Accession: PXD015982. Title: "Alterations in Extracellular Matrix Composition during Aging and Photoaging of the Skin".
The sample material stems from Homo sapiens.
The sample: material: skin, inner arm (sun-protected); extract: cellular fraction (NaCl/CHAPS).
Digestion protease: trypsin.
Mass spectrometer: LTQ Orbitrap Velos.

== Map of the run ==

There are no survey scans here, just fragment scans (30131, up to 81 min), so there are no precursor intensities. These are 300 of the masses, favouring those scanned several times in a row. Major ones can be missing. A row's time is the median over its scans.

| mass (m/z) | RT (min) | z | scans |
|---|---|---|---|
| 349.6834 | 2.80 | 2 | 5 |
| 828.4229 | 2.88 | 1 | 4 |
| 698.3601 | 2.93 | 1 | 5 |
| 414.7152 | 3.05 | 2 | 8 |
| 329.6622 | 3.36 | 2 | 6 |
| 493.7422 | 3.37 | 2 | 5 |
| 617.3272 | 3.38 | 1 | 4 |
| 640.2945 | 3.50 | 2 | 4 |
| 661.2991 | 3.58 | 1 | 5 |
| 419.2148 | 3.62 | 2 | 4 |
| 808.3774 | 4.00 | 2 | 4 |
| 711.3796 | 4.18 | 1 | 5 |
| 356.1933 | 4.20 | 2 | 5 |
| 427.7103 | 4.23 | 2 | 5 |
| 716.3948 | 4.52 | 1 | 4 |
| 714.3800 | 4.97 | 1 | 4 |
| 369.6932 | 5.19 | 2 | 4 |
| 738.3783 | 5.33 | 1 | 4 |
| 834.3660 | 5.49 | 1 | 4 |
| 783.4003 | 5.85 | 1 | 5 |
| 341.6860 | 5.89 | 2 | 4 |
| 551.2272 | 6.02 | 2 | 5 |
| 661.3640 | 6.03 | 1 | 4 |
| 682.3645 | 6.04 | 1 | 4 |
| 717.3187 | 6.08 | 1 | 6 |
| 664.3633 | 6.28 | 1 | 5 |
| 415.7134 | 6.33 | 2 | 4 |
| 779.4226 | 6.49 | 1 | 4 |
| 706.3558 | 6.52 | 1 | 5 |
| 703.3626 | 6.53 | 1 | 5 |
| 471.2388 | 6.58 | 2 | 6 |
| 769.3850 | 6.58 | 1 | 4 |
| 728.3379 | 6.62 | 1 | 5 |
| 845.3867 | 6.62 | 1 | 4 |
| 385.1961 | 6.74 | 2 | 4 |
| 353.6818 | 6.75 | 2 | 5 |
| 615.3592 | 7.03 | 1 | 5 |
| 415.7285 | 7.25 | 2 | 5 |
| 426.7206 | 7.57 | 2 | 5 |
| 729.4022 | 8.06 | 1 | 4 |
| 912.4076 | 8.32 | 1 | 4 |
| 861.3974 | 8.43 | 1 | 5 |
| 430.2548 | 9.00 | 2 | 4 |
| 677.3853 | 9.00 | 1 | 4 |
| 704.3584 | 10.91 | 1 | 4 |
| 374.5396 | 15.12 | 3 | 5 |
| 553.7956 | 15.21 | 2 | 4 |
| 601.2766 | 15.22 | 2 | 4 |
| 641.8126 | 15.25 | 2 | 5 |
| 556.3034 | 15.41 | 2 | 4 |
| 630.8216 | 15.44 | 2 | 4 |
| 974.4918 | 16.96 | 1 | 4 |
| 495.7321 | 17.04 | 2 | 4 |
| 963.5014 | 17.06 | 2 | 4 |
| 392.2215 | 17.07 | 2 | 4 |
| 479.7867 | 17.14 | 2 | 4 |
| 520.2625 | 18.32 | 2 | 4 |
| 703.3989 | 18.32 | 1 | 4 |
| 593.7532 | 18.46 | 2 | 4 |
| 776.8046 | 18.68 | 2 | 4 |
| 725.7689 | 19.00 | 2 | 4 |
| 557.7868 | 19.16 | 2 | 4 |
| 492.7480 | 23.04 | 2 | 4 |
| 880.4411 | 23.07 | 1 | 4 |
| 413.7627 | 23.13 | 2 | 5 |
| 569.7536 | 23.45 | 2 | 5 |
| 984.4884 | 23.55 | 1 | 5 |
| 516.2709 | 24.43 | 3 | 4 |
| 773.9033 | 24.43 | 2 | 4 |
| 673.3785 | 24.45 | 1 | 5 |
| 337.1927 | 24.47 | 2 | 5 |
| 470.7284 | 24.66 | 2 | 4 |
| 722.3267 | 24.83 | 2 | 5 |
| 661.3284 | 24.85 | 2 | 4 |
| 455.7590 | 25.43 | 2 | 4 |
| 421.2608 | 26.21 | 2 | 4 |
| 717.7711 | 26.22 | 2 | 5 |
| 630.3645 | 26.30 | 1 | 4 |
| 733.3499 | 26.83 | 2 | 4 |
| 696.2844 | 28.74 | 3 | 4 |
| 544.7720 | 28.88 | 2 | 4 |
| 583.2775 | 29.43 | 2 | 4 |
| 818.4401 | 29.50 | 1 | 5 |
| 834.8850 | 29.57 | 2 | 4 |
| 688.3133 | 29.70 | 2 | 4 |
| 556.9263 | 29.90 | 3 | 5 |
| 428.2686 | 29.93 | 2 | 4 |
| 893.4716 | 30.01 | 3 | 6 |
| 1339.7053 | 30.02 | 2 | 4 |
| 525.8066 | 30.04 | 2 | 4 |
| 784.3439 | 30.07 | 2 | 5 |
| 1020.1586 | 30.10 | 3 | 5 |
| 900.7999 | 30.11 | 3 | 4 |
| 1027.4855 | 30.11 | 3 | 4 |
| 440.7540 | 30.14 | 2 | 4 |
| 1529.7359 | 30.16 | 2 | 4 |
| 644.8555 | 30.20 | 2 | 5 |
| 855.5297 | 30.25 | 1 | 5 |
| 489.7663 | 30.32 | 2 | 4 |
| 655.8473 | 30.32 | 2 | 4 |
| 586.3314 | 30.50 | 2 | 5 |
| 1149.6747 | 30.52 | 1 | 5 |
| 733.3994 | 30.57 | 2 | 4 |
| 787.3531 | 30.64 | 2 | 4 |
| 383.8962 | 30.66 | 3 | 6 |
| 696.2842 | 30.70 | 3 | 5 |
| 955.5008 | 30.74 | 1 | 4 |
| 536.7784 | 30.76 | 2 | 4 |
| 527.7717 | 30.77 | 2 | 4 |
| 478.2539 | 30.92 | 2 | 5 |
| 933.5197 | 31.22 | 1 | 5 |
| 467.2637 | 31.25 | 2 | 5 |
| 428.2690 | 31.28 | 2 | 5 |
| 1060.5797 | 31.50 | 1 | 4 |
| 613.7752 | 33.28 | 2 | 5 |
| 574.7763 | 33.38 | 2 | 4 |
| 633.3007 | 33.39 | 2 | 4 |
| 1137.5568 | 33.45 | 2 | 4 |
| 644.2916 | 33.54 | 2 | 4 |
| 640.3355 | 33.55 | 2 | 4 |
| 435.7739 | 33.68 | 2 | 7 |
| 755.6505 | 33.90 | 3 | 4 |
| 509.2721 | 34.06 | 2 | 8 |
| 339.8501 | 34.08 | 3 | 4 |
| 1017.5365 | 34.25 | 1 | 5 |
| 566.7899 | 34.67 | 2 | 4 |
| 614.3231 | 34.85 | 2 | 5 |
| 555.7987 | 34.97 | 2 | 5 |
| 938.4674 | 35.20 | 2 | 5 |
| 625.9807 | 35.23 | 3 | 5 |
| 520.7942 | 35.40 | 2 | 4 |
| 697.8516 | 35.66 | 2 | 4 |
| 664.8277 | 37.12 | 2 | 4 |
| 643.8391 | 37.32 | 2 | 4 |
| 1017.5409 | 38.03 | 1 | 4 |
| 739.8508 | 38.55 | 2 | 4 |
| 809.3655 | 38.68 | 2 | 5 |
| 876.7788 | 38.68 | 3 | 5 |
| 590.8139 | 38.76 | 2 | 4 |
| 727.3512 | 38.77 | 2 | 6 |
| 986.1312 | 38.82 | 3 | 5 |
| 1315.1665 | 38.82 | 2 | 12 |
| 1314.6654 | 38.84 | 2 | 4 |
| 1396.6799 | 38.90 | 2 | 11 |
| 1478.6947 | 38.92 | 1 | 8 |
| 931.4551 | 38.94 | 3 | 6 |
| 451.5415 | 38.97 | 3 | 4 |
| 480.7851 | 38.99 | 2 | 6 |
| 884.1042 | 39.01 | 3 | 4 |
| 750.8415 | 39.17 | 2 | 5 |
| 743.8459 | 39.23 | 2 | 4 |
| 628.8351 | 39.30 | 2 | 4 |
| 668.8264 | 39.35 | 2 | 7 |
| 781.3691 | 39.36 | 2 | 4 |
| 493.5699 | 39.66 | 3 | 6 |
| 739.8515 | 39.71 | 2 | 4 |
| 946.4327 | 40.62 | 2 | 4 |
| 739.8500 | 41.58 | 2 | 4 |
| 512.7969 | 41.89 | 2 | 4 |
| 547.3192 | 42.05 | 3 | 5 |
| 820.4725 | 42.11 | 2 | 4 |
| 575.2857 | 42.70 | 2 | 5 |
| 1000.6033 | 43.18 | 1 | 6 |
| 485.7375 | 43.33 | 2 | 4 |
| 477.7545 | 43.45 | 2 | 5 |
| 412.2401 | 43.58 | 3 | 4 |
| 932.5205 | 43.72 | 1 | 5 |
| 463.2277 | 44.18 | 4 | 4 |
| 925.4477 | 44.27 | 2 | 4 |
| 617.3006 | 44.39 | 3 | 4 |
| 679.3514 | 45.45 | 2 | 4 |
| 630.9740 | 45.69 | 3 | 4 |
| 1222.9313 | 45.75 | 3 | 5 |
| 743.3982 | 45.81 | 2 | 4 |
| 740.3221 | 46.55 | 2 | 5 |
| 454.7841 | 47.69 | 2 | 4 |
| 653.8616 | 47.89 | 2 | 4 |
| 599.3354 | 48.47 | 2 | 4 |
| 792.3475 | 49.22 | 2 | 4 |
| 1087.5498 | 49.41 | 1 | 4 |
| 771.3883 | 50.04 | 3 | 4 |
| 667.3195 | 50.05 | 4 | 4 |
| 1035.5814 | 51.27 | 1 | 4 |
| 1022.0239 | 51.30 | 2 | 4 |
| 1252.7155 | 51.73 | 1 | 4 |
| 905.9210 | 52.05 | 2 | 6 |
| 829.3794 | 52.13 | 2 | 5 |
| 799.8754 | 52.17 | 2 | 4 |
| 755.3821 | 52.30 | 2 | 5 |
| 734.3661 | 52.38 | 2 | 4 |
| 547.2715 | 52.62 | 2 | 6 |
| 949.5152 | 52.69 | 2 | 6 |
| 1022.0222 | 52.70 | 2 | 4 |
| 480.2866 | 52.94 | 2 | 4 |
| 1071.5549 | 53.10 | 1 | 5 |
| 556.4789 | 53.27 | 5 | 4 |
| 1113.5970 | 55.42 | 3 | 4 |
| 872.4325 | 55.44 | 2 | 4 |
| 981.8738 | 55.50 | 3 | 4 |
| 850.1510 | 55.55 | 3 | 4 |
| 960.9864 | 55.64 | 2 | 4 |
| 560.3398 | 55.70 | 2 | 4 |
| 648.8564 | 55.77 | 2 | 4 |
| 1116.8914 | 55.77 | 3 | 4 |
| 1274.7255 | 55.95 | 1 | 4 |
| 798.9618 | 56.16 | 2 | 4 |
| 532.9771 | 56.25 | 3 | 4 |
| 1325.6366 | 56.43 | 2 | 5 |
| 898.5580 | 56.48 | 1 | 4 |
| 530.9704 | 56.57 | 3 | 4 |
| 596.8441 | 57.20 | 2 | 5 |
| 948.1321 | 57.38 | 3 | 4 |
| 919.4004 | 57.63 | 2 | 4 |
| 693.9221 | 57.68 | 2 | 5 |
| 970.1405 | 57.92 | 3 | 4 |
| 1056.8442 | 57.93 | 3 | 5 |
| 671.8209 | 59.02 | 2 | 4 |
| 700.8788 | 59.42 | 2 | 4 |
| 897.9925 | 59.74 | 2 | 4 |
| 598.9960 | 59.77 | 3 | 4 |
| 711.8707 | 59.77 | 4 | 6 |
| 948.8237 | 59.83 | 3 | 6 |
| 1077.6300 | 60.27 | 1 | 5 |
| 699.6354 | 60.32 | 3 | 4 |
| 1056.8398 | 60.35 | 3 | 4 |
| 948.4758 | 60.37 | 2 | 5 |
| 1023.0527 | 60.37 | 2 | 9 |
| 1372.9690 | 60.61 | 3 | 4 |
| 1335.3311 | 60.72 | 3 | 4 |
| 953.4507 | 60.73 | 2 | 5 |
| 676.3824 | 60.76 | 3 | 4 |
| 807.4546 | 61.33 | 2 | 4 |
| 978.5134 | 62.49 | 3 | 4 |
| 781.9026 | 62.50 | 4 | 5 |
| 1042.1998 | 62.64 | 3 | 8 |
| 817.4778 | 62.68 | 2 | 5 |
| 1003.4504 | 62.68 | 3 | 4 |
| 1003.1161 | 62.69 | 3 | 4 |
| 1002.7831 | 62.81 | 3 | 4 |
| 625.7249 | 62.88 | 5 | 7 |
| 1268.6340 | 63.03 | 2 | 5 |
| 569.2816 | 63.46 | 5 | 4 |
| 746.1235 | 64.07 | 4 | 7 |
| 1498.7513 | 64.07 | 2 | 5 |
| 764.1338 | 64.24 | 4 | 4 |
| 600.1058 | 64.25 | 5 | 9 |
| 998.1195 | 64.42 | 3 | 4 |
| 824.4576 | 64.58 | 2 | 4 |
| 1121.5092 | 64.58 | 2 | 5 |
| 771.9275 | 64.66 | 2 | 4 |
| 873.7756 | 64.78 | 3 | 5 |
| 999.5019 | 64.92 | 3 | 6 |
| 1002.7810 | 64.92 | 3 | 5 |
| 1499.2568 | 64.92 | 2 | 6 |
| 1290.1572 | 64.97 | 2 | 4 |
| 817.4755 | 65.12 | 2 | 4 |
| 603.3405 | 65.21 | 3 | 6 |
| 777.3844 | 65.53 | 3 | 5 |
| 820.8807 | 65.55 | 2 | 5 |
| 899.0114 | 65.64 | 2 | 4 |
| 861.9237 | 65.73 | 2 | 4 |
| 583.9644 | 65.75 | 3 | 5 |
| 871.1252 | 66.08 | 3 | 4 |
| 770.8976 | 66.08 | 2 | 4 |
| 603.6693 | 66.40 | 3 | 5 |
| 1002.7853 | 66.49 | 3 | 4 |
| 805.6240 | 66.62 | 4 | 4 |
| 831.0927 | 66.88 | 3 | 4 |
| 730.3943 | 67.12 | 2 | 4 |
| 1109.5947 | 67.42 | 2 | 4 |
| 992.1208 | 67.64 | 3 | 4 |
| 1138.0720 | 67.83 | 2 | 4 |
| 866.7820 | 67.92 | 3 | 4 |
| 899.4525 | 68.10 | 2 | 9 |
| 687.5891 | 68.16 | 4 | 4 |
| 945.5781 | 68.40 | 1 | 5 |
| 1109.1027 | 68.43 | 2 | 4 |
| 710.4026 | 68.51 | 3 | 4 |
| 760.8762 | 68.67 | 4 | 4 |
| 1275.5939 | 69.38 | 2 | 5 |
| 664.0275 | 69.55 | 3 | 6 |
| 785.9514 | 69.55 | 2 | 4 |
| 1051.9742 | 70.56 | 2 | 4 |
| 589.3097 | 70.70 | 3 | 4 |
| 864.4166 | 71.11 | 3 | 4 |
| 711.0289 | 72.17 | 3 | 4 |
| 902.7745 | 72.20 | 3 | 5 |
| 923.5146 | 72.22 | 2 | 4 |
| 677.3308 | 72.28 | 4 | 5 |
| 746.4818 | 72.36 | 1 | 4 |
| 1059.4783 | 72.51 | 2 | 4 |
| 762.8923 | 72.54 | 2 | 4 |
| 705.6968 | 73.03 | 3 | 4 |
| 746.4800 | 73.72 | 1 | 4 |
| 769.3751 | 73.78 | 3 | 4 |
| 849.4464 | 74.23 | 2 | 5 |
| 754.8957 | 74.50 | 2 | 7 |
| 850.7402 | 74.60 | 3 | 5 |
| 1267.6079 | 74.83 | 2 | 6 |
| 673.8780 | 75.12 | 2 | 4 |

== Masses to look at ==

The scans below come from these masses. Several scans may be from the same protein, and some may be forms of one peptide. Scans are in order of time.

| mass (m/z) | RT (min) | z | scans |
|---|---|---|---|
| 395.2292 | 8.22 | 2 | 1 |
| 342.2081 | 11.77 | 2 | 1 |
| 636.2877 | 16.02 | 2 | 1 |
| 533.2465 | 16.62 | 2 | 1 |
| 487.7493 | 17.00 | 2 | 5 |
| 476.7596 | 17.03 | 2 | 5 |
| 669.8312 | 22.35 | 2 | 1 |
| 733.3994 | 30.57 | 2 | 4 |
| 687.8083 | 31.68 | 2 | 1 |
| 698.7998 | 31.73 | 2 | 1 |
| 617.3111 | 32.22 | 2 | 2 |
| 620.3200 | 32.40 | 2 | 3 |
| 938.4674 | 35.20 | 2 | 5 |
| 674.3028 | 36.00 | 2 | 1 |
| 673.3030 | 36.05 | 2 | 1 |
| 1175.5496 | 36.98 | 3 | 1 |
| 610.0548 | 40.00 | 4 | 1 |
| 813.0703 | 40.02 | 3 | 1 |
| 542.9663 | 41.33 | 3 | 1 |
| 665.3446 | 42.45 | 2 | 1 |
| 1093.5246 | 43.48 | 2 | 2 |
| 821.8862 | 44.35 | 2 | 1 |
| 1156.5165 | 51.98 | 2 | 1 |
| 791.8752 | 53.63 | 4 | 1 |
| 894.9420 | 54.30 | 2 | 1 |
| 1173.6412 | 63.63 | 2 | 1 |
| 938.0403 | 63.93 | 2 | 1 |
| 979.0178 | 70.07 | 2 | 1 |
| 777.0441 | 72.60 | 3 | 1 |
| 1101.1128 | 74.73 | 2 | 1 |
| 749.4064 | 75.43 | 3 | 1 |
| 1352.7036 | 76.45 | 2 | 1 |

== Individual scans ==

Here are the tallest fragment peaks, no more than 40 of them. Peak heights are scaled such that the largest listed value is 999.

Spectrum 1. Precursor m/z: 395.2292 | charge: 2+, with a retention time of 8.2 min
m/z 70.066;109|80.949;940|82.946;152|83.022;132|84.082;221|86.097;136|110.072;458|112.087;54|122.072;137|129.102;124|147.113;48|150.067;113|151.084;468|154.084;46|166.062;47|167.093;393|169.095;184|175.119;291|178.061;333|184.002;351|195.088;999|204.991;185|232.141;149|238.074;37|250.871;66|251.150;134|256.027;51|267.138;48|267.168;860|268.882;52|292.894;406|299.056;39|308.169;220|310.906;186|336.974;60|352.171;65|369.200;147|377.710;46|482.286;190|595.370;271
Ions assigned:
175.119,y1 +R
232.141,y2 +G
369.200,y3 +H
482.286,y4 +I
595.370,y5 +L
195.088,b2 +GH
308.169,b3 +L
352.171,y3-17
167.093,a2
86.097,immonium L/I
110.072,immonium H
112.087,immonium R-17
Peptide: GHLIHGR (confidence 99%)
Protein: Acid ceramidase (ASAH1, Q13510)

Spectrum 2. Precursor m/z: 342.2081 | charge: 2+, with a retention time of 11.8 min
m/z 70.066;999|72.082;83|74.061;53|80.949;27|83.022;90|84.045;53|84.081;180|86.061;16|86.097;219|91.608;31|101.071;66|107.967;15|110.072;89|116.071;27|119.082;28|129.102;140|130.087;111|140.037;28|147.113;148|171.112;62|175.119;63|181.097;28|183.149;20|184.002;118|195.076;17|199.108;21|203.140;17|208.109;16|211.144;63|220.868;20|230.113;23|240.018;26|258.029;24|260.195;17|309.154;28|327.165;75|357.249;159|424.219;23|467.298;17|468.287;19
Ions assigned:
147.113,y1 +K
260.195,y2 +I
357.249,y3 +P
327.165,b4
424.219,b5 +P
129.102,y1-18
130.087,y1-17
309.154,b4-18
183.149,internal PI-28
211.144,internal PI
230.113,internal SAA
70.066,immonium P
84.081,immonium K-17
86.097,immonium L/I
Peptide: PSAAPIK (confidence 50%); AASPPLK (confidence 5%)
More than one sequence is compatible with the scan.

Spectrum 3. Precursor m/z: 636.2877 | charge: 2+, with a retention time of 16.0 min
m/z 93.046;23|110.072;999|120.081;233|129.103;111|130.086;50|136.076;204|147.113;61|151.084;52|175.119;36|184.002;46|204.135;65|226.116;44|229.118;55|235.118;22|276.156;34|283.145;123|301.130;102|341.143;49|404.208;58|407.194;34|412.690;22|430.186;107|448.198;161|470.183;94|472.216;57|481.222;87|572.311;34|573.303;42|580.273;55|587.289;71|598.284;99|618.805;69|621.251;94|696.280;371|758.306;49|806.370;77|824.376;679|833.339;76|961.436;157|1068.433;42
Ions assigned:
147.113,y1 +K
204.135,y2 +G
341.143,y3 +D[+21.9819]
470.183,y4 +E
598.284,y5 +K
824.376,y7 +PE
412.690,y7^2+
961.436,y8 +H
481.222,y8^2+
448.198,b3 +FYH
1068.433,b8
129.103,y1-18
130.086,y1-17
580.273,y5-18
806.370,y7-18
472.216,y8-18^2+
430.186,b3-18
283.145,a2
235.118,internal HP
301.130,internal YH
621.251,internal PEKED[+21.9819]
110.072,immonium H
120.081,immonium F
136.076,immonium Y
Peptide: FYHPEKEDGK and a sodium ion in place of a proton (+21.982 Da), position not fixed by the fragments (confidence 90%)
Protein: Complement C3 (C3, P01024)

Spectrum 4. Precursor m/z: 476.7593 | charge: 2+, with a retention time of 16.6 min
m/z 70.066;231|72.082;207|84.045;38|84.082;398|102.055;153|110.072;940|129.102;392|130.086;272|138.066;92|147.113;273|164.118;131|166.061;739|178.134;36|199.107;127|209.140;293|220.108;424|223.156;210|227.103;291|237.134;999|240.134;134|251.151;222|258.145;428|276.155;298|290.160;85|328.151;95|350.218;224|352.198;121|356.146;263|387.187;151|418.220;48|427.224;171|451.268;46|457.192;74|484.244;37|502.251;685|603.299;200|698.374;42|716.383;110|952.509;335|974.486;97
Ions assigned:
147.113,y1 +K
276.155,y2 +E
502.251,y4 +PE
603.299,y5 +T
716.383,y6 +L
427.224,y7^2+ +H
237.134,b2 +VH
350.218,b3 +L
451.268,b4 +T
129.102,y1-18
130.086,y1-17
258.145,y2-18
387.187,y3-18
484.244,y4-18
698.374,y6-18
418.220,y7-18^2+
209.140,a2
952.509,prec
199.107,internal TP
223.156,internal HL-28
227.103,internal PE
251.151,internal HL
328.151,internal TPE
352.198,internal HLT
356.146,internal PEE
457.192,internal TPEE
70.066,immonium P
72.082,immonium V
84.045,immonium E-18
84.082,immonium K-17
102.055,immonium E
110.072,immonium H
Peptide: VHLTPEEK (confidence 99%)
Protein: Hemoglobin subunit beta (HBB, P68871) (or a close relative)

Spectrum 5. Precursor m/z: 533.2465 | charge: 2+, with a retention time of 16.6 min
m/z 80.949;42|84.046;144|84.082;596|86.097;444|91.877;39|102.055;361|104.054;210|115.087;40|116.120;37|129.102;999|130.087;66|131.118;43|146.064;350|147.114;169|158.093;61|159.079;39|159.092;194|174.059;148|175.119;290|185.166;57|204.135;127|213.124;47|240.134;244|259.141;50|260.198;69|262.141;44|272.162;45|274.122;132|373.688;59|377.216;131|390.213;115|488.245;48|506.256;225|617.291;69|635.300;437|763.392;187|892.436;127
Ions assigned:
175.119,y1 +R
377.216,y3 +TT
506.256,y4 +E
635.300,y5 +E
763.392,y6 +K
892.436,y7 +E
174.059,b1 +[+42.0106]-M
158.093,y1-17
259.141,y2-17
488.245,y4-18
617.291,y5-18
373.688,y6-17^2+
146.064,a1
84.046,immonium E-18
84.082,immonium K-17
102.055,immonium E
104.054,immonium M
Peptide: [+42.0106]-MEKEETTR (confidence 99%)
Protein: Neuroblast differentiation-associated protein AHNAK (AHNAK, Q09666)

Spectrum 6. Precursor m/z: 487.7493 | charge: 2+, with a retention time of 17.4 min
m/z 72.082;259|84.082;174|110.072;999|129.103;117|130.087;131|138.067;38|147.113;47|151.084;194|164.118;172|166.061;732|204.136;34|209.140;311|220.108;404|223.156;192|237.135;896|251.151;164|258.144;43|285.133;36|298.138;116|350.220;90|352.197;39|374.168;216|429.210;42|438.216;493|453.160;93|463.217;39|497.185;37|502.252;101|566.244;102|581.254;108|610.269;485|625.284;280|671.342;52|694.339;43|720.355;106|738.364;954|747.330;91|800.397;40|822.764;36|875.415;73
Relative to scan 4, the neutral mass is about 21.98 Da heavier. Shared peaks include that scan's b2, b3 and y1. Moved by the same mass, divided by the ion's charge: scan 4's y2 to 298.138, y5 to 625.284, y6 to 738.364, y7^2+ to 438.216.
Ions assigned:
147.113,y1 +K
298.138,y2 +E[+21.9819]
625.284,y5 +TPE
738.364,y6 +L
875.415,y7 +H
438.216,y7^2+
237.135,b2 +VH
350.220,b3 +L
129.103,y1-18
130.087,y1-17
720.355,y6-18
429.210,y7-18^2+
209.140,a2
223.156,internal HL-28
251.151,internal HL
352.197,internal HLT
72.082,immonium V
84.082,immonium K-17
110.072,immonium H
Peptide: VHLTPEEK with a sodium ion in place of a proton (+21.982 Da) (unlocalised) (confidence 90%)
Protein: Hemoglobin subunit beta (HBB, P68871) (or a close relative)

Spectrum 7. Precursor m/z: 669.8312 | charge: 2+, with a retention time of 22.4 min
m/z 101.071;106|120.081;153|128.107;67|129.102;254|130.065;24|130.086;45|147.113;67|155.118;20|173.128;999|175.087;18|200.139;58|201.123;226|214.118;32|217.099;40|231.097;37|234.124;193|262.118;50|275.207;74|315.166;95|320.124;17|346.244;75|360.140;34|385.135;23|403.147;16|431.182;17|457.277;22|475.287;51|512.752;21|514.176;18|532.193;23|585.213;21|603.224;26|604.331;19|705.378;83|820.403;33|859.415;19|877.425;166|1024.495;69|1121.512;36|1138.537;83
Ions assigned:
147.113,y1 +K
275.207,y2 +K
346.244,y3 +A
475.287,y4 +E
604.331,y5 +E
705.378,y6 +T
820.403,y7 +D
877.425,y8 +G
1024.495,y9 +F
512.752,y9^2+
1138.537,y10 +N
201.123,b2 +TV
315.166,b3 +N
129.102,y1-18
130.086,y1-17
457.277,y4-18
859.415,y8-18
1121.512,y10-17
173.128,a2
200.139,internal AK
214.118,internal VN
231.097,internal TE
234.124,internal NF-28
262.118,internal NF
320.124,internal FGD
360.140,internal TEE
403.147,internal GDTE
120.081,immonium F
Peptide: TVNFGDTEEAKK (confidence 99%)
Protein: Alpha-1-antitrypsin (SERPINA1, P01009)

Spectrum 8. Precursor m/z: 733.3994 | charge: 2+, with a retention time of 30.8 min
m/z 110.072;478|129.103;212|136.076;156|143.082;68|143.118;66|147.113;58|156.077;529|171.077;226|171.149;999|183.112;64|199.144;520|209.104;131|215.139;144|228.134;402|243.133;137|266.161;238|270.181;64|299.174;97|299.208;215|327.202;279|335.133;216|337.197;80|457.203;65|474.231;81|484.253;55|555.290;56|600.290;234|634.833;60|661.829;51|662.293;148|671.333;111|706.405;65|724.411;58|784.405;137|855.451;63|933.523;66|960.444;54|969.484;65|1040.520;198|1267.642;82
Ions assigned:
156.077,y1 +H
600.290,y4 +H[+15.9949]KY
671.333,y5 +A
784.405,y6 +L
855.451,y7 +A
969.484,y8 +N
1040.520,y9 +A
1267.642,y12 +AGV
199.144,b2 +VV
270.181,b3 +A
327.202,b4 +G
171.149,a2
299.208,a4
228.134,internal VAG
299.174,internal NAL
110.072,immonium H
136.076,immonium Y
Peptide: VVAGVANALAH[+15.9949]KYH (confidence 25%); VVAGVANALAHKYH[+15.9949] (confidence 15%)
The doubt is over which residue is modified.
Protein: Hemoglobin subunit beta (HBB, P68871) (or a close relative), if the peptide is right

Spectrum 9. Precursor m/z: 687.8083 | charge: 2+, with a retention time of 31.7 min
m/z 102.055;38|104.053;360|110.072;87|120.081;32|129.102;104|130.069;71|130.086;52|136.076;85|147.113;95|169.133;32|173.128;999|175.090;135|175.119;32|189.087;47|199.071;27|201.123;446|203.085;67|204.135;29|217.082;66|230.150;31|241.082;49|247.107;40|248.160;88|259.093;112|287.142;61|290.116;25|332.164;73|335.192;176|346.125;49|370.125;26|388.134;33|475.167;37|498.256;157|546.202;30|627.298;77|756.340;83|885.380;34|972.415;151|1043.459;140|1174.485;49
Ions assigned:
147.113,y1 +K
248.160,y2 +T
335.192,y3 +S
498.256,y4 +Y
627.298,y5 +E
756.340,y6 +E
885.380,y7 +E
972.415,y8 +S
1043.459,y9 +A
1174.485,y10 +M
201.123,b2 +SL
332.164,b3 +M
129.102,y1-18
130.086,y1-17
230.150,y2-18
173.128,a2
175.090,internal MA-28
189.087,internal ST
199.071,internal SE-18
203.085,internal MA
217.082,internal SE
241.082,internal EE-18
259.093,internal EE
290.116,internal MAS
346.125,internal SEE
370.125,internal EEE-18
388.134,internal EEE
475.167,internal SEEE
102.055,immonium E
104.053,immonium M
136.076,immonium Y
Peptide: SLMASEEEYSTK (confidence 99%)
Protein: Isoform 2 of Tropomyosin beta chain (TPM2, P07951-2) (or a close relative)

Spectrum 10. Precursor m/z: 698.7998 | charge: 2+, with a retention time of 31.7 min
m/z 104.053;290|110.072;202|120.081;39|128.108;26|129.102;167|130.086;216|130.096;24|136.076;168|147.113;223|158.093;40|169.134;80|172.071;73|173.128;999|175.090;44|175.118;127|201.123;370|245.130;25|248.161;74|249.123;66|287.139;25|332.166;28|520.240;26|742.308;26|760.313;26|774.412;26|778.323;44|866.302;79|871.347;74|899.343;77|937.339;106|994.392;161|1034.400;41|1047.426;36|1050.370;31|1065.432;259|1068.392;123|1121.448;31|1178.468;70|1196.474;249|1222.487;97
Compared with scan 9, the neutral mass is about 21.98 Da heavier. Recurring here: scan 9's b2, b3, y1 and y2. Shifted by that mass: that scan's y6 to 778.323, y8 to 994.392, y9 to 1065.432, y10 to 1196.474.
Ions assigned:
147.113,y1 +K
248.161,y2 +T
778.323,y6
994.392,y8 +SE
1065.432,y9 +A
1196.474,y10 +M
201.123,b2 +SL
332.166,b3 +M
899.343,b8
129.102,y1-18
130.086,y1-17
760.313,y6-18
1047.426,y9-18
1178.468,y10-18
173.128,a2
871.347,a8
245.130,internal LM
104.053,immonium M
136.076,immonium Y
Peptide: SLMASEEEYSTK plus a sodium ion in place of a proton (+21.982 Da), site not determined (confidence 90%)
Protein: Isoform 2 of Tropomyosin beta chain (TPM2, P07951-2) (or a close relative)

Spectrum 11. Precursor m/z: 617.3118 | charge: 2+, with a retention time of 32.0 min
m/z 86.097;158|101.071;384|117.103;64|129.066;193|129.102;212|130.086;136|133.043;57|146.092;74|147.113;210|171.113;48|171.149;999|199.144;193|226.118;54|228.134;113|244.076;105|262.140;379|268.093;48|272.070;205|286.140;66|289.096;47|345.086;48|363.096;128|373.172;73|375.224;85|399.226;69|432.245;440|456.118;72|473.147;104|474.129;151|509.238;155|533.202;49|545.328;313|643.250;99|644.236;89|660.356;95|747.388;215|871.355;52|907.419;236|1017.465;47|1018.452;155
Ions assigned:
147.113,y1 +K
262.140,y2 +D
375.224,y3 +L
432.245,y4 +G
545.328,y5 +L
660.356,y6 +D
747.388,y7 +S
907.419,y8 +C[+57.0215]
199.144,b2 +VV
129.102,y1-18
130.086,y1-17
1017.465,y9-18
1018.452,y9-17
509.238,y9-18^2+
171.149,a2
171.113,internal LG
228.134,internal VQ
286.140,internal DLG
289.096,internal QC[+57.0215]
345.086,internal C[+57.0215]SD-18
363.096,internal C[+57.0215]SD
373.172,internal SDLG
399.226,internal DLGL
86.097,immonium L/I
101.071,immonium Q
133.043,immonium C(cam)
Peptide: VVQC[+57.0215]SDLGLDK (confidence 99%)
Protein: Decorin (DCN, P07585)

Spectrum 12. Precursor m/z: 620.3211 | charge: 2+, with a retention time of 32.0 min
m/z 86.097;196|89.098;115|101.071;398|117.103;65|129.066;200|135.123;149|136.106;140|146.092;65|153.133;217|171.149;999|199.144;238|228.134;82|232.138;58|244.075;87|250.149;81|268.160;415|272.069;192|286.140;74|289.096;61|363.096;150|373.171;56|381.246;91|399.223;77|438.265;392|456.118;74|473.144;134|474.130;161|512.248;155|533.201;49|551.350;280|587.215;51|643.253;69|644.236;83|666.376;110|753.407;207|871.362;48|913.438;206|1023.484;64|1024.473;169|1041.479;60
Against scan 11, the neutral mass is about 6.02 Da heavier. The peaks in common include that scan's b2. Moved by the same mass: scan 11's y1 to 153.133, y2 to 268.160, y3 to 381.246, y4 to 438.265, y5 to 551.350.
Ions assigned:
153.133,y1 +K[+6.0201]
268.160,y2 +D
381.246,y3 +L
438.265,y4 +G
551.350,y5 +L
666.376,y6 +D
753.407,y7 +S
913.438,y8 +C[+57.0215]
199.144,b2 +VV
135.123,y1-18
136.106,y1-17
250.149,y2-18
1023.484,y9-18
1024.473,y9-17
512.248,y9-18^2+
171.149,a2
228.134,internal VQ
286.140,internal DLG
289.096,internal QC[+57.0215]
363.096,internal C[+57.0215]SD
373.171,internal SDLG
399.223,internal DLGL
86.097,immonium L/I
101.071,immonium Q
Peptide: VVQC[+57.0215]SDLGLDK[+6.0201] (confidence 99%)
Protein: Decorin (DCN, P07585)

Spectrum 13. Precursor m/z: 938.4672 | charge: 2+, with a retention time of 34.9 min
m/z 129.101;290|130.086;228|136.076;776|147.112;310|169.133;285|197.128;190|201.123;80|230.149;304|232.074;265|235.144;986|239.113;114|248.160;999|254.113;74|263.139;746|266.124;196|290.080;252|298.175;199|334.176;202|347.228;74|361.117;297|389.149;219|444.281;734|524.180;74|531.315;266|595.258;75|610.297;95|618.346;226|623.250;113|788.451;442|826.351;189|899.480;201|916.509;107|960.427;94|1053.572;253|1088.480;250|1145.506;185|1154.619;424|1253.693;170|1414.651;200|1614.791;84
Ions assigned:
147.112,y1 +K
248.160,y2 +T
347.228,y3 +V
444.281,y4 +P
531.315,y5 +S
618.346,y6 +S
788.451,y8 +GL
916.509,y9 +Q
1053.572,y10 +H
1154.619,y11 +T
1253.693,y12 +V
263.139,b2 +VY
334.176,b3 +A
623.250,b5 +C[+57.0215]E
960.427,b8 +VTH
1088.480,b9 +Q
1145.506,b10 +G
129.101,y1-18
130.086,y1-17
230.149,y2-18
899.480,y9-17
1414.651,b13-18
235.144,a2
595.258,a5
169.133,internal PV-28
197.128,internal PV
201.123,internal VT
232.074,internal AC[+57.0215]
239.113,internal TH
266.124,internal HQ
290.080,internal C[+57.0215]E
298.175,internal PVT
361.117,internal AC[+57.0215]E
389.149,internal C[+57.0215]EV
524.180,internal YAC[+57.0215]E
136.076,immonium Y
Peptide: VYAC[+57.0215]EVTHQGLSSPVTK (confidence 99%)
Protein: Immunoglobulin kappa light chain (P0DOX7) (or a close relative)

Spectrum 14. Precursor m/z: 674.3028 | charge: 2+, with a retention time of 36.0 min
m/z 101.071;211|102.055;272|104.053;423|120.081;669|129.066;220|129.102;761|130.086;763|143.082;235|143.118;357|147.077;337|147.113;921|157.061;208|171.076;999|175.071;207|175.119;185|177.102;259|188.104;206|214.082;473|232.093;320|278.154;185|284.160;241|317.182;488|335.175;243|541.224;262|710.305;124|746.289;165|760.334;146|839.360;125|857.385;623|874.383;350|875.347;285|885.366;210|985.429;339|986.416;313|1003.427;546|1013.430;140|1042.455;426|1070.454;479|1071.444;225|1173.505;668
Ions assigned: no assignments
Peptide: not identified

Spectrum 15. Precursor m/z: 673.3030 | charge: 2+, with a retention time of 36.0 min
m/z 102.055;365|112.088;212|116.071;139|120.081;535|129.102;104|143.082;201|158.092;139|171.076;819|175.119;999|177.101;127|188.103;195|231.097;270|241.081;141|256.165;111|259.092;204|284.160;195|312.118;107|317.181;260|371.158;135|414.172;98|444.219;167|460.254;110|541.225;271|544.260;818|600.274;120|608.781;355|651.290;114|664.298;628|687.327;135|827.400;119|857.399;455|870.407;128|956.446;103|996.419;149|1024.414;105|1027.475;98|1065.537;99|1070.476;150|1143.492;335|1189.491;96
Ions assigned: no assignments
Peptide: unidentified

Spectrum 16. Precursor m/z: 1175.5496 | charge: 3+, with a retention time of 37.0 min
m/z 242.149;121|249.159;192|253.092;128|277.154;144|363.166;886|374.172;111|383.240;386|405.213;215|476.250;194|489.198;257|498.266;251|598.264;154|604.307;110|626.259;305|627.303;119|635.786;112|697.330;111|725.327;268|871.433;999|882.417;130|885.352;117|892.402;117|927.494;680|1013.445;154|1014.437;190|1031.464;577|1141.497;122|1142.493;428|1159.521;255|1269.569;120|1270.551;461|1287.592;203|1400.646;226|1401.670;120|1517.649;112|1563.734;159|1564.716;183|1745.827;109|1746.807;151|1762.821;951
Ions assigned: no assignments
Peptide: no peptide assigned

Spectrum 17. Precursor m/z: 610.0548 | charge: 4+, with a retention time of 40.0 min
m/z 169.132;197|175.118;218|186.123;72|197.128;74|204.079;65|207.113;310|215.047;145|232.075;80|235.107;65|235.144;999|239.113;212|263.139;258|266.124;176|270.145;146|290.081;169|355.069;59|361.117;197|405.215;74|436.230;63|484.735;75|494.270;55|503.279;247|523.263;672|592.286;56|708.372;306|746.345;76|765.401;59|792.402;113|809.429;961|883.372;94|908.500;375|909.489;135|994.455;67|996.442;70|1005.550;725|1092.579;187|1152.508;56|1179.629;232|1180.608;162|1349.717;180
Relative to scan 13, this peptide measures about 561.27 Da heavier. Recurring here: that scan's b2. Moved by the same mass: that scan's y1 to 708.372 (y5 here), y2 to 809.429 (y6 here), y3 to 908.500 (y7 here), y4 to 1005.550 (y8 here), y5 to 1092.579 (y9 here).
Ions assigned:
175.118,y1 +R
436.230,y3 +FN
523.263,y4 +S
708.372,y5 +K[+57.0215]
809.429,y6 +T
405.215,y6^2+
908.500,y7 +V
1005.550,y8 +P
503.279,y8^2+
1092.579,y9 +S
1179.629,y10 +S
1349.717,y12 +GL
263.139,b2 +VY
792.402,y6-17
494.270,y8-18^2+
235.144,a2
169.132,internal PV-28
197.128,internal PV
204.079,internal AC[+57.0215]-28
207.113,internal YA-28
232.075,internal AC[+57.0215]
235.107,internal YA
239.113,internal TH
266.124,internal HQ
290.081,internal C[+57.0215]E
361.117,internal AC[+57.0215]E
Peptide: VYAC[+57.0215]EVTHQGLSSPVTK[+57.0215]SFNR (confidence 90%)
Protein: Immunoglobulin kappa light chain (P0DOX7) (or a close relative)

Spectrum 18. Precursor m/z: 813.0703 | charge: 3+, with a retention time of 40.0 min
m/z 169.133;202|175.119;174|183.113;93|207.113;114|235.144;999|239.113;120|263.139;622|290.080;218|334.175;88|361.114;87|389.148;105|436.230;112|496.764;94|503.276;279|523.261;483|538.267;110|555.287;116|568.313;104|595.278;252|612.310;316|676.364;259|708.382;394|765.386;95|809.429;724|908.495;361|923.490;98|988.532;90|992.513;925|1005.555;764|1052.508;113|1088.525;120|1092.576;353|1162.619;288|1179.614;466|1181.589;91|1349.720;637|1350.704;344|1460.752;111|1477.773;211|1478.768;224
Same neutral mass as scan 17, at another charge and at about the same time. Shared peaks include scan 17's y5, y6, y7, y8, y8^2+, y9, y10 and y12.
Ions assigned:
175.119,y1 +R
436.230,y3 +FN
523.261,y4 +S
708.382,y5 +K[+57.0215]
809.429,y6 +T
908.495,y7 +V
1005.555,y8 +P
503.276,y8^2+
1092.576,y9 +S
1179.614,y10 +S
1349.720,y12 +GL
1477.773,y13 +Q
1052.508,y18^2+
263.139,b2 +VY
334.175,b3 +A
988.532,y8-17
1460.752,y13-17
235.144,a2
239.113,internal TH
290.080,internal C[+57.0215]E
361.114,internal AC[+57.0215]E
389.148,internal C[+57.0215]EV
1478.768,y13 iso1
Peptide: VYAC[+57.0215]EVTHQGLSSPVTK[+57.0215]SFNR (confidence 90%)
Protein: Immunoglobulin kappa light chain (P0DOX7) (or a close relative)

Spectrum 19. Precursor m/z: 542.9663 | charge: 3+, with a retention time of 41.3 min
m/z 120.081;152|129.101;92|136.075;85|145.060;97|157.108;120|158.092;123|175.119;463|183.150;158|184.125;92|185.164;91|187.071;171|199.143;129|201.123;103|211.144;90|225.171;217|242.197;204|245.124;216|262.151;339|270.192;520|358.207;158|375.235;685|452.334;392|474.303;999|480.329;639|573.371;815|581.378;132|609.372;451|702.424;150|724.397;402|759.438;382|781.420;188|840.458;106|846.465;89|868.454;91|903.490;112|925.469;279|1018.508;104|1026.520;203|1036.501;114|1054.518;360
Ions assigned:
175.119,y1 +R
262.151,y2 +S
375.235,y3 +L
474.303,y4 +V
573.371,y5 +V
759.438,y7 +GE
846.465,y8 +S
903.490,y9 +G
1018.508,y10 +D
270.192,b2 +RI
184.125,b3^2+ +P
480.329,b4 +I
609.372,b5 +E
724.397,b6 +D
781.420,b7 +G
868.454,b8 +S
925.469,b9 +G
1054.518,b10 +E
157.108,y1-18
158.092,y1-17
245.124,y2-17
358.207,y3-17
1036.501,b10-18
242.197,a2
452.334,a4
581.378,a5
840.458,a8
1026.520,a10
145.060,internal GS
183.150,internal IP-28
187.071,internal GE
199.143,internal VV
201.123,internal LS
211.144,internal IP
Peptide: RIPIEDGSGEVVLSR (confidence 99%)
Protein: Complement C3 (C3, P01024)

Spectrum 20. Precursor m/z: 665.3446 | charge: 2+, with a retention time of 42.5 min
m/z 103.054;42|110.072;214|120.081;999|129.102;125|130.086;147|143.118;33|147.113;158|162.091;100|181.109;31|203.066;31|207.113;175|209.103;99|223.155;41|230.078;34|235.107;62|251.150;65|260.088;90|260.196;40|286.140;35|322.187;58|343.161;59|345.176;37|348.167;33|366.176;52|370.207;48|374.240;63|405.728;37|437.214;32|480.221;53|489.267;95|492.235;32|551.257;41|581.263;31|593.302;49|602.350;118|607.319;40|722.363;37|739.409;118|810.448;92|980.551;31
Ions assigned:
147.113,y1 +K
260.196,y2 +L
492.235,b4
129.102,y1-18
130.086,y1-17
223.155,internal HL-28
251.150,internal HL
110.072,immonium H
120.081,immonium F
Peptide: AFC[+57.0215]LALC[+57.0215]PHLK (confidence 65%); DSYLPVGSHNLK (confidence 10%)
More than one sequence is compatible with the scan.
Protein: Zinc finger FYVE domain-containing protein 9 (ZFYVE9, O95405), if the peptide is right

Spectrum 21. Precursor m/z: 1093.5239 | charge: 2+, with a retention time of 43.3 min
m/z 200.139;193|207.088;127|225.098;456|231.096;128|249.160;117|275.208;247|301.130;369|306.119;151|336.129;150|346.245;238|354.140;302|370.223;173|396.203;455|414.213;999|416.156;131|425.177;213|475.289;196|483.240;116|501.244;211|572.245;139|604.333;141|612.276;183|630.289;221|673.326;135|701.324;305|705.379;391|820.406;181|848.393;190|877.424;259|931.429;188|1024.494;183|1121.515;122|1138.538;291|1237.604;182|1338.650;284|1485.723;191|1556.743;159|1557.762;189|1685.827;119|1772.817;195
Against scan 7, this peptide measures about 847.39 Da heavier. Shared peaks include scan 7's y3, y4, y5, y6, y7, y8, y9 and y10.
Ions assigned:
275.208,y2 +KK
346.245,y3 +A
475.289,y4 +E
604.333,y5 +E
705.379,y6 +T
820.406,y7 +D
877.424,y8 +G
1024.494,y9 +F
1138.538,y10 +N
1237.604,y11 +V
1338.650,y12 +T
1485.723,y13 +F
1556.743,y14 +A
1772.817,y16 +SE
414.213,b3 +LYH
501.244,b4 +S
630.289,b5 +E
701.324,b6 +A
848.393,b7 +F
1121.515,y10-17
396.203,b3-18
483.240,b4-18
612.276,b5-18
931.429,b8-18
249.160,a2
673.326,a6
200.139,internal AK
207.088,internal HS-18
225.098,internal HS
231.096,internal TE
301.130,internal YH
336.129,internal HSE-18
354.140,internal HSE
425.177,internal HSEA
Peptide: LYHSEAFTVNFGDTEEAKK (confidence 99%)
Protein: Alpha-1-antitrypsin (SERPINA1, P01009)

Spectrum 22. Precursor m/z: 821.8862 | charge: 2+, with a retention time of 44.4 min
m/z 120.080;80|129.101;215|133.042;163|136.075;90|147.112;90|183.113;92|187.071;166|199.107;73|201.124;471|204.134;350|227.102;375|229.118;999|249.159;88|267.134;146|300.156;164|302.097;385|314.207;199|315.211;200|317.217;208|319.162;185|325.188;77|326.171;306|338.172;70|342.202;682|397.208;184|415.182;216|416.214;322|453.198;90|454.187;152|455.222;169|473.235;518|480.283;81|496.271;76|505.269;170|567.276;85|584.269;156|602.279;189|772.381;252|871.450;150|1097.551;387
Ions assigned:
147.112,y1 +K
204.134,y2 +G
319.162,y3 +N[+0.9840]
416.214,y4 +P
473.235,y5 +G
602.279,y6 +E
772.381,y8 +AV
871.450,y9 +V
1097.551,y11 +PE
229.118,b2 +LD
300.156,b3 +A
415.182,b4 +D
129.101,y1-18
584.269,y6-18
201.124,a2
187.071,internal DA
199.107,internal PE-28
227.102,internal PE
302.097,internal DAD
326.171,internal PEV
397.208,internal PEVA
Peptide: LDADMPEVAVEGPN[+0.9840]GK (confidence 99%)
Protein: Neuroblast differentiation-associated protein AHNAK (AHNAK, Q09666)

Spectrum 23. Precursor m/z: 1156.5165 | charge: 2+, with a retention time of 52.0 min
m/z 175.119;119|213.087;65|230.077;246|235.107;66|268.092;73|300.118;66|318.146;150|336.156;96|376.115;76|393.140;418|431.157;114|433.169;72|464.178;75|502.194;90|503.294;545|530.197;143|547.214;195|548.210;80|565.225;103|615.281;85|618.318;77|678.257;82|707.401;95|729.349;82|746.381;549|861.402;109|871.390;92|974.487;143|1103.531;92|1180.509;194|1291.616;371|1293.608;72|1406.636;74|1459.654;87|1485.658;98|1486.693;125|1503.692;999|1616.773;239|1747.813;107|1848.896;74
Ions assigned:
175.119,y1 +R
503.294,y4 +TIN
618.318,y5 +D
746.381,y6 +Q
861.402,y7 +D
974.487,y8 +I
1103.531,y9 +E
1291.616,y11 +ST
1406.636,y12 +D
1503.692,y13 +P
1616.773,y14 +L
1747.813,y15 +M
230.077,b2 +ND
393.140,b3 +Y
464.178,b4 +A
565.225,b5 +T
729.349,y6-17
376.115,b3-17
547.214,b5-18
678.257,b6-18
213.087,internal PD
235.107,internal YA
300.118,internal PDS
318.146,internal YAT-18
336.156,internal YAT
Peptide: NDYATMLPDSTEIDQDTINR (confidence 99%)
Protein: Collagen alpha-2(VI) chain (COL6A2, P12110)

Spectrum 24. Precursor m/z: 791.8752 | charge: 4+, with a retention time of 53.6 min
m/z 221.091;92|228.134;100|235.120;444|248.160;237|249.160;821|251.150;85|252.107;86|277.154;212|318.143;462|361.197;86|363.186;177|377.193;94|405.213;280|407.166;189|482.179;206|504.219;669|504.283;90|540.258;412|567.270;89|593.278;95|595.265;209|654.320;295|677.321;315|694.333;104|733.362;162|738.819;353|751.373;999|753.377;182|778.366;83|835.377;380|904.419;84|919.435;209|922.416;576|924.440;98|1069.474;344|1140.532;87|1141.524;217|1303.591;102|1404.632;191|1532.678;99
Ions assigned:
377.193,y2 +W[+15.9949]R
540.258,y3 +Y
677.321,y4 +H
778.366,y5 +T
835.377,y6 +G
922.416,y7 +S
1069.474,y8 +F
1140.532,y9 +A
1303.591,y10 +Y
1404.632,y11 +T
1532.678,y13 +GA
482.179,b4
595.265,b5 +L
694.333,b6 +V
904.419,y7-18
567.270,a5
Peptide: C[+57.0215]SPHLVLSALTSDNHGATYAFSGTHYW[+15.9949]R (confidence 70%)
Protein: Hemopexin (HPX, P02790), if the peptide is right

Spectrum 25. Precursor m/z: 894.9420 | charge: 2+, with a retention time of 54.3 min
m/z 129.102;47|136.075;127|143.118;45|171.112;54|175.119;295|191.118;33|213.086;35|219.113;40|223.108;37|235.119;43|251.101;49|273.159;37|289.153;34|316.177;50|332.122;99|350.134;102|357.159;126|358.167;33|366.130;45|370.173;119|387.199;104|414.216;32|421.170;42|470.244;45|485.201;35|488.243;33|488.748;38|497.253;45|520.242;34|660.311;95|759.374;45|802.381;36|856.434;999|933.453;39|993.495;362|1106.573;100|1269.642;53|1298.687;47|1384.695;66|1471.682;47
Ions assigned:
175.119,y1 +R
387.199,y3 +PD
660.311,y5 +C[+57.0215]L
759.374,y6 +V
856.434,y7 +P
993.495,y8 +H
497.253,y8^2+
1106.573,y9 +I
1269.642,y10 +Y
1384.695,y11 +D
1471.682,y12 +S
171.112,b2 +VA
520.242,b5 +FSD
933.453,b8 +YIH
370.173,y3-17
488.243,y8-18^2+
143.118,a2
191.118,internal AF-28
213.086,internal PD
219.113,internal AF
235.119,internal HP
332.122,internal FSD-18
350.134,internal FSD
357.159,internal PVC[+57.0215]
366.130,internal SDY
414.216,internal YIH
421.170,internal AFSD
470.244,internal PVC[+57.0215]L
136.075,immonium Y
488.748,y8-18^2+ iso1
Peptide: VAFSDYIHPVC[+57.0215]LPDR (confidence 99%)
Protein: Prothrombin (F2, P00734)

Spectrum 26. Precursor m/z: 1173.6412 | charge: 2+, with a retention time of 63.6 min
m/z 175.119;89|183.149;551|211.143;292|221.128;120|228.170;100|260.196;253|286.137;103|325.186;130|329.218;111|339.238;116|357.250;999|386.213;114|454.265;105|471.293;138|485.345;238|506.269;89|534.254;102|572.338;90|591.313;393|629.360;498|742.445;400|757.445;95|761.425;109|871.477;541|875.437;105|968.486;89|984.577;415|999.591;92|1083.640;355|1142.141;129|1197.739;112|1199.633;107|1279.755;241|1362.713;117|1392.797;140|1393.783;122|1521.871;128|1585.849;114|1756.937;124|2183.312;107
Ions assigned:
260.196,y2 +LK
357.250,y3 +P
471.293,y4 +N
572.338,y5 +T
629.360,y6 +G
742.445,y7 +L
871.477,y8 +E
984.577,y9 +I
1083.640,y10 +V
1585.849,y14
228.170,b2 +KV
329.218,b3 +T
591.313,b5 +FN[+0.9840]
761.425,b7 +GL
1362.713,b12
339.238,y3-18
454.265,y4-17
1279.755,y12-64
1521.871,y14-64
211.143,b2-17
1199.633,b11-64
1756.937,b16-18
286.137,internal N[+0.9840]GL
325.186,internal NPL
Peptide: KVTFN[+0.9840]GLNQM[+15.9949]IVIELGTNPLK (confidence 98%)
Protein: Decorin (DCN, P07585)

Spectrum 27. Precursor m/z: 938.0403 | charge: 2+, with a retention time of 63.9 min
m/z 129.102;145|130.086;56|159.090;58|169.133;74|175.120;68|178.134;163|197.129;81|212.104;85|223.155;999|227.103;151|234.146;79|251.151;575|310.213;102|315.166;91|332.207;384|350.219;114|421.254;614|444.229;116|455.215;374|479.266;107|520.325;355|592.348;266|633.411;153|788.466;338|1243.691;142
Ions assigned:
479.266,y4
592.348,y5 +L
788.466,y7 +PV
251.151,b2 +HI
350.219,b3 +V
421.254,b4 +A
520.325,b5 +V
633.411,b6 +L
129.102,y1-18
130.086,y1-17
315.166,y3-17
332.207,b3-18
223.155,a2
169.133,internal PV-28
197.129,internal PV
227.103,internal PE
310.213,internal VLP
455.215,internal PEID
Peptide: HIVAVLPEIDPVLFQGK (confidence 99%)
Protein: N-acetyl-D-glucosamine kinase (NAGK, Q9UJ70)

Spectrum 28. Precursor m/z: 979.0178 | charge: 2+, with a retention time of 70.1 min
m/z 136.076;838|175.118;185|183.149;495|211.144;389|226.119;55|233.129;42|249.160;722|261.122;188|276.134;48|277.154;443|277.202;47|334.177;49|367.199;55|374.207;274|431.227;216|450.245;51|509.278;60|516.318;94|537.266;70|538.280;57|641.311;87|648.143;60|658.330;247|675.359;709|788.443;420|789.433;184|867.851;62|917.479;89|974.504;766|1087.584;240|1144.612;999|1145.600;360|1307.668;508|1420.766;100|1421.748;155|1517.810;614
Ions assigned:
175.118,y1 +R
450.245,y4 +GFA
675.359,y6 +PQ
788.443,y7 +L
917.479,y8 +E
974.504,y9 +G
1087.584,y10 +L
1144.612,y11 +G
1307.668,y12 +Y
1420.766,y13 +L
1517.810,y14 +P
277.154,b2 +YL
537.266,b4 +YP
658.330,y6-17
249.160,a2
509.278,a4
183.149,internal PL-28
211.144,internal PL
226.119,internal PQ
233.129,internal YP-28
261.122,internal YP
276.134,internal GFA
334.177,internal LYG
374.207,internal LYP
431.227,internal PLYG
136.076,immonium Y
Peptide: YLYPLYGLGELPQGFAR (confidence 99%)
Protein: Rab GDP dissociation inhibitor beta (GDI2, P50395) (or a close relative)

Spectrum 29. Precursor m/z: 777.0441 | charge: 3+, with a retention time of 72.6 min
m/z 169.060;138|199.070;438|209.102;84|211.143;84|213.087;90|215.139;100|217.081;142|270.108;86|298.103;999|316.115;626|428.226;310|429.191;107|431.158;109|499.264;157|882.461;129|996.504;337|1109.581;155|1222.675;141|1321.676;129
Ions assigned:
428.226,y4
499.264,y5 +A
882.461,y8 +VFH
996.504,y9 +N
1109.581,y10 +I
1222.675,y11 +L
316.115,b3 +[+42.0106]-GSE
169.060,b2-18
298.103,b3-18
199.070,internal SE-18
215.139,internal TL
217.081,internal SE
Peptide: [+42.0106]-GSELETAM[+15.9949]ETLINVFHAHSGK (confidence 90%)
Protein: Protein S100-A1 (S100A1, P23297)

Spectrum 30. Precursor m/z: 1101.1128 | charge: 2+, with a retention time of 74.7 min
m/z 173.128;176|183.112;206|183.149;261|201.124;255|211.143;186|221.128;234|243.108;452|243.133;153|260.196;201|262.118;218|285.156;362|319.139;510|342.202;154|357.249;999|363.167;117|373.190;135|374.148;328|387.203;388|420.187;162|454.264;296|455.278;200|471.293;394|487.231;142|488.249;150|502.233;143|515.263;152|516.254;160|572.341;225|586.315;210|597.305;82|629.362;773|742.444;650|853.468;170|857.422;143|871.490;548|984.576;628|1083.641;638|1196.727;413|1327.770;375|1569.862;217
Relative to scan 26, this peptide measures about 145.06 Da lighter. Shared peaks include scan 26's y3, y4, y5, y6, y7, y8, y9 and y10.
Ions assigned:
260.196,y2 +LK
357.249,y3 +P
471.293,y4 +N
572.341,y5 +T
629.362,y6 +G
742.444,y7 +L
871.490,y8 +E
984.576,y9 +I
1083.641,y10 +V
1196.727,y11 +I
1327.770,y12 +M
1569.862,y14 +NQ
201.124,b2 +VT
454.264,y4-17
183.112,b2-18
502.233,b5-17
857.422,b8-17
173.128,a2
183.149,internal PL-28
211.143,internal PL
243.108,internal NQ
243.133,internal IE
262.118,internal FN
285.156,internal NGL
319.139,internal FNG
342.202,internal VIE
363.167,internal TFN
373.190,internal QMI
374.148,internal NQM
420.187,internal TFNG
487.231,internal LNQM
Peptide: VTFNGLNQMIVIELGTNPLK (confidence 90%)
Protein: Decorin (DCN, P07585)

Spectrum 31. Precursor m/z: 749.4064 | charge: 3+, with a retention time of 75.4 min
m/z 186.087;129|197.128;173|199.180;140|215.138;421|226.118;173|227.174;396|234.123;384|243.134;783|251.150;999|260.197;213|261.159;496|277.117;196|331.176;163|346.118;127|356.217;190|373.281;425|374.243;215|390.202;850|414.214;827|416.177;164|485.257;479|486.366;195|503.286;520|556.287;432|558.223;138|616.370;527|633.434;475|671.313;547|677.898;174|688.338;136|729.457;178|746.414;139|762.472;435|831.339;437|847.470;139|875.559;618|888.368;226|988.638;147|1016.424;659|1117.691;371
Ions assigned:
260.197,y2 +LK
373.281,y3 +L
486.366,y4 +L
633.434,y5 +F
762.472,y6 +E
875.559,y7 +L
988.638,y8 +I
1117.691,y9 +E
251.150,b2 +LH
414.214,b3 +Y
556.287,b5 +AA
671.313,b6 +D
831.339,b7 +C[+57.0215]
416.177,b7^2+
888.368,b8 +G
1016.424,b9 +Q
234.123,b4-18^2+
186.087,internal GQ
199.180,internal IL-28
215.138,internal LE-28
227.174,internal IL
243.134,internal LE
261.159,internal FL
277.117,internal EF
346.118,internal C[+57.0215]GQ
356.217,internal LEI
374.243,internal FLL
390.202,internal LEF
485.257,internal EILE
503.286,internal ILEF
Peptide: LHYAADC[+57.0215]GQLEILEFLLLK (confidence 90%)
Protein: Myotrophin (MTPN, P58546)

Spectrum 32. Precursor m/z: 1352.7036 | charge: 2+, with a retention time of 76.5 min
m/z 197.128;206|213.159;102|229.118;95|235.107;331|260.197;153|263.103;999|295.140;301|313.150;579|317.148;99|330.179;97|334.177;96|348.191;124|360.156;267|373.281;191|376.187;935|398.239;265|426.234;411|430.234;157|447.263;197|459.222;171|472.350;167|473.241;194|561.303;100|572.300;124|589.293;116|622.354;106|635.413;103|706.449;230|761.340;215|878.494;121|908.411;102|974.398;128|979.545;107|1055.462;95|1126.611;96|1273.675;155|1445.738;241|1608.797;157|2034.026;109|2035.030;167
Ions assigned:
260.197,y2 +LK
373.281,y3 +I
472.350,y4 +V
635.413,y5 +Y
706.449,y6 +A
878.494,y8 +GD
979.545,y9 +T
1126.611,y10 +F
1273.675,y11 +F
1445.738,y13 +GD
1608.797,y14 +Y
2034.026,y18
263.103,b2 +FD
376.187,b3 +L
572.300,b5 +VP
235.107,a2
348.191,a3
197.128,internal VP
213.159,internal LV
229.118,internal DL
295.140,internal PTN-18
313.150,internal PTN
334.177,internal LYG
426.234,internal PTNL
447.263,internal AYVI
622.354,internal PVPTNL
2035.030,y18 iso1
Peptide: FDLVPVPTNLYGDFFTGDAYVILK (confidence 99%)
Protein: Gelsolin (GSN, P06396)

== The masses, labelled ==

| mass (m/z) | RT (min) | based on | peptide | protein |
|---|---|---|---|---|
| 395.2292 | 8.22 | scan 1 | GHLIHGR | ASAH1 |
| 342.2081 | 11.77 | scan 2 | PSAAPIK (uncertain) | - |
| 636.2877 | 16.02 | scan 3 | FYHPEKEDGK + a sodium ion in place of a proton (+21.982 Da) (site open) | C3 |
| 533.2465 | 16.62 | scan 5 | [+42.0106]-MEKEETTR | AHNAK |
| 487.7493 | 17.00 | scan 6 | VHLTPEEK plus a sodium ion in place of a proton (+21.982 Da), site not determined | HBB (or a close relative) |
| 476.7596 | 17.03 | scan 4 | VHLTPEEK | HBB (or a close relative) |
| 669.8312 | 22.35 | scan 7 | TVNFGDTEEAKK | SERPINA1 |
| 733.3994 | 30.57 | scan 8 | VVAGVANALAH[+15.9949]KYH (only a guess) | HBB (or a close relative), if the peptide is right |
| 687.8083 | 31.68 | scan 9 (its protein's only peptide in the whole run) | SLMASEEEYSTK | TPM2 (or a close relative) (rests on one peptide) |
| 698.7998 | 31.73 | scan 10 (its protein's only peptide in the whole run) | SLMASEEEYSTK and a sodium ion in place of a proton (+21.982 Da), position not fixed by the fragments | TPM2 (or a close relative) (rests on one peptide) |
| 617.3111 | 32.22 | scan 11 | VVQC[+57.0215]SDLGLDK | DCN |
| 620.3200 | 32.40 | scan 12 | VVQC[+57.0215]SDLGLDK[+6.0201] | DCN |
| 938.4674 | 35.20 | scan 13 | VYAC[+57.0215]EVTHQGLSSPVTK | Immunoglobulin kappa light chain (P0DOX7) (or a close relative) |
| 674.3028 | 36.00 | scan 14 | unknown | - |
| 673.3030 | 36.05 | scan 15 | unknown | - |
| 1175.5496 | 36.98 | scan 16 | unknown | - |
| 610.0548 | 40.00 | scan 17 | VYAC[+57.0215]EVTHQGLSSPVTK[+57.0215]SFNR | Immunoglobulin kappa light chain (P0DOX7) (or a close relative) |
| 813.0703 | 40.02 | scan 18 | VYAC[+57.0215]EVTHQGLSSPVTK[+57.0215]SFNR | Immunoglobulin kappa light chain (P0DOX7) (or a close relative) |
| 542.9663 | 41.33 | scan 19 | RIPIEDGSGEVVLSR | C3 |
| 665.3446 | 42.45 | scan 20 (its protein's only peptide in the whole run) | AFC[+57.0215]LALC[+57.0215]PHLK (uncertain) | ZFYVE9, if the peptide is right (rests on one peptide) |
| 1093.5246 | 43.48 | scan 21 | LYHSEAFTVNFGDTEEAKK | SERPINA1 |
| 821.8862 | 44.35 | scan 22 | LDADMPEVAVEGPN[+0.9840]GK | AHNAK |
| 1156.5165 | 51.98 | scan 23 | NDYATMLPDSTEIDQDTINR | COL6A2 |
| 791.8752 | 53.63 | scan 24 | C[+57.0215]SPHLVLSALTSDNHGATYAFSGTHYW[+15.9949]R (uncertain) | HPX, if the peptide is right |
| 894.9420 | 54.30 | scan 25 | VAFSDYIHPVC[+57.0215]LPDR | F2 |
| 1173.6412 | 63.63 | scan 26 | KVTFN[+0.9840]GLNQM[+15.9949]IVIELGTNPLK | DCN |
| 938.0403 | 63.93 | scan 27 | HIVAVLPEIDPVLFQGK | NAGK |
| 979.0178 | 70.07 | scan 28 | YLYPLYGLGELPQGFAR | GDI2 (or a close relative) |
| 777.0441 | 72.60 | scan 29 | [+42.0106]-GSELETAM[+15.9949]ETLINVFHAHSGK | S100A1 |
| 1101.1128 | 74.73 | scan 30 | VTFNGLNQMIVIELGTNPLK | DCN |
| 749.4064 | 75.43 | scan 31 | LHYAADC[+57.0215]GQLEILEFLLLK | MTPN |
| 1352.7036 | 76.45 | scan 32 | FDLVPVPTNLYGDFFTGDAYVILK | GSN |

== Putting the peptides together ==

- Scans 3 and 19: 2 peptides of Complement C3 (C3, P01024). These scans cover residues 290-304 and 1492-1501 of its 1663 residues.
- Scans 5 and 22: 2 peptides of Neuroblast differentiation-associated protein AHNAK (AHNAK, Q09666). These scans cover residues 1-8 and 2353-2368 of its 5890 residues.
- Scans 7 and 21: 2 peptides of Alpha-1-antitrypsin (SERPINA1, P01009). These scans cover residues 161-179 of its 418 residues.
- Scans 11, 12, 26 and 30: 3 peptides of Decorin (DCN, P07585). These scans cover residues 64-74 and 167-187 of its 359 residues.
- Scans 13, 17 and 18: 2 peptides of Immunoglobulin kappa light chain (P0DOX7). These scans cover residues 191-211 of its 214 residues. Each could also come from a close relative.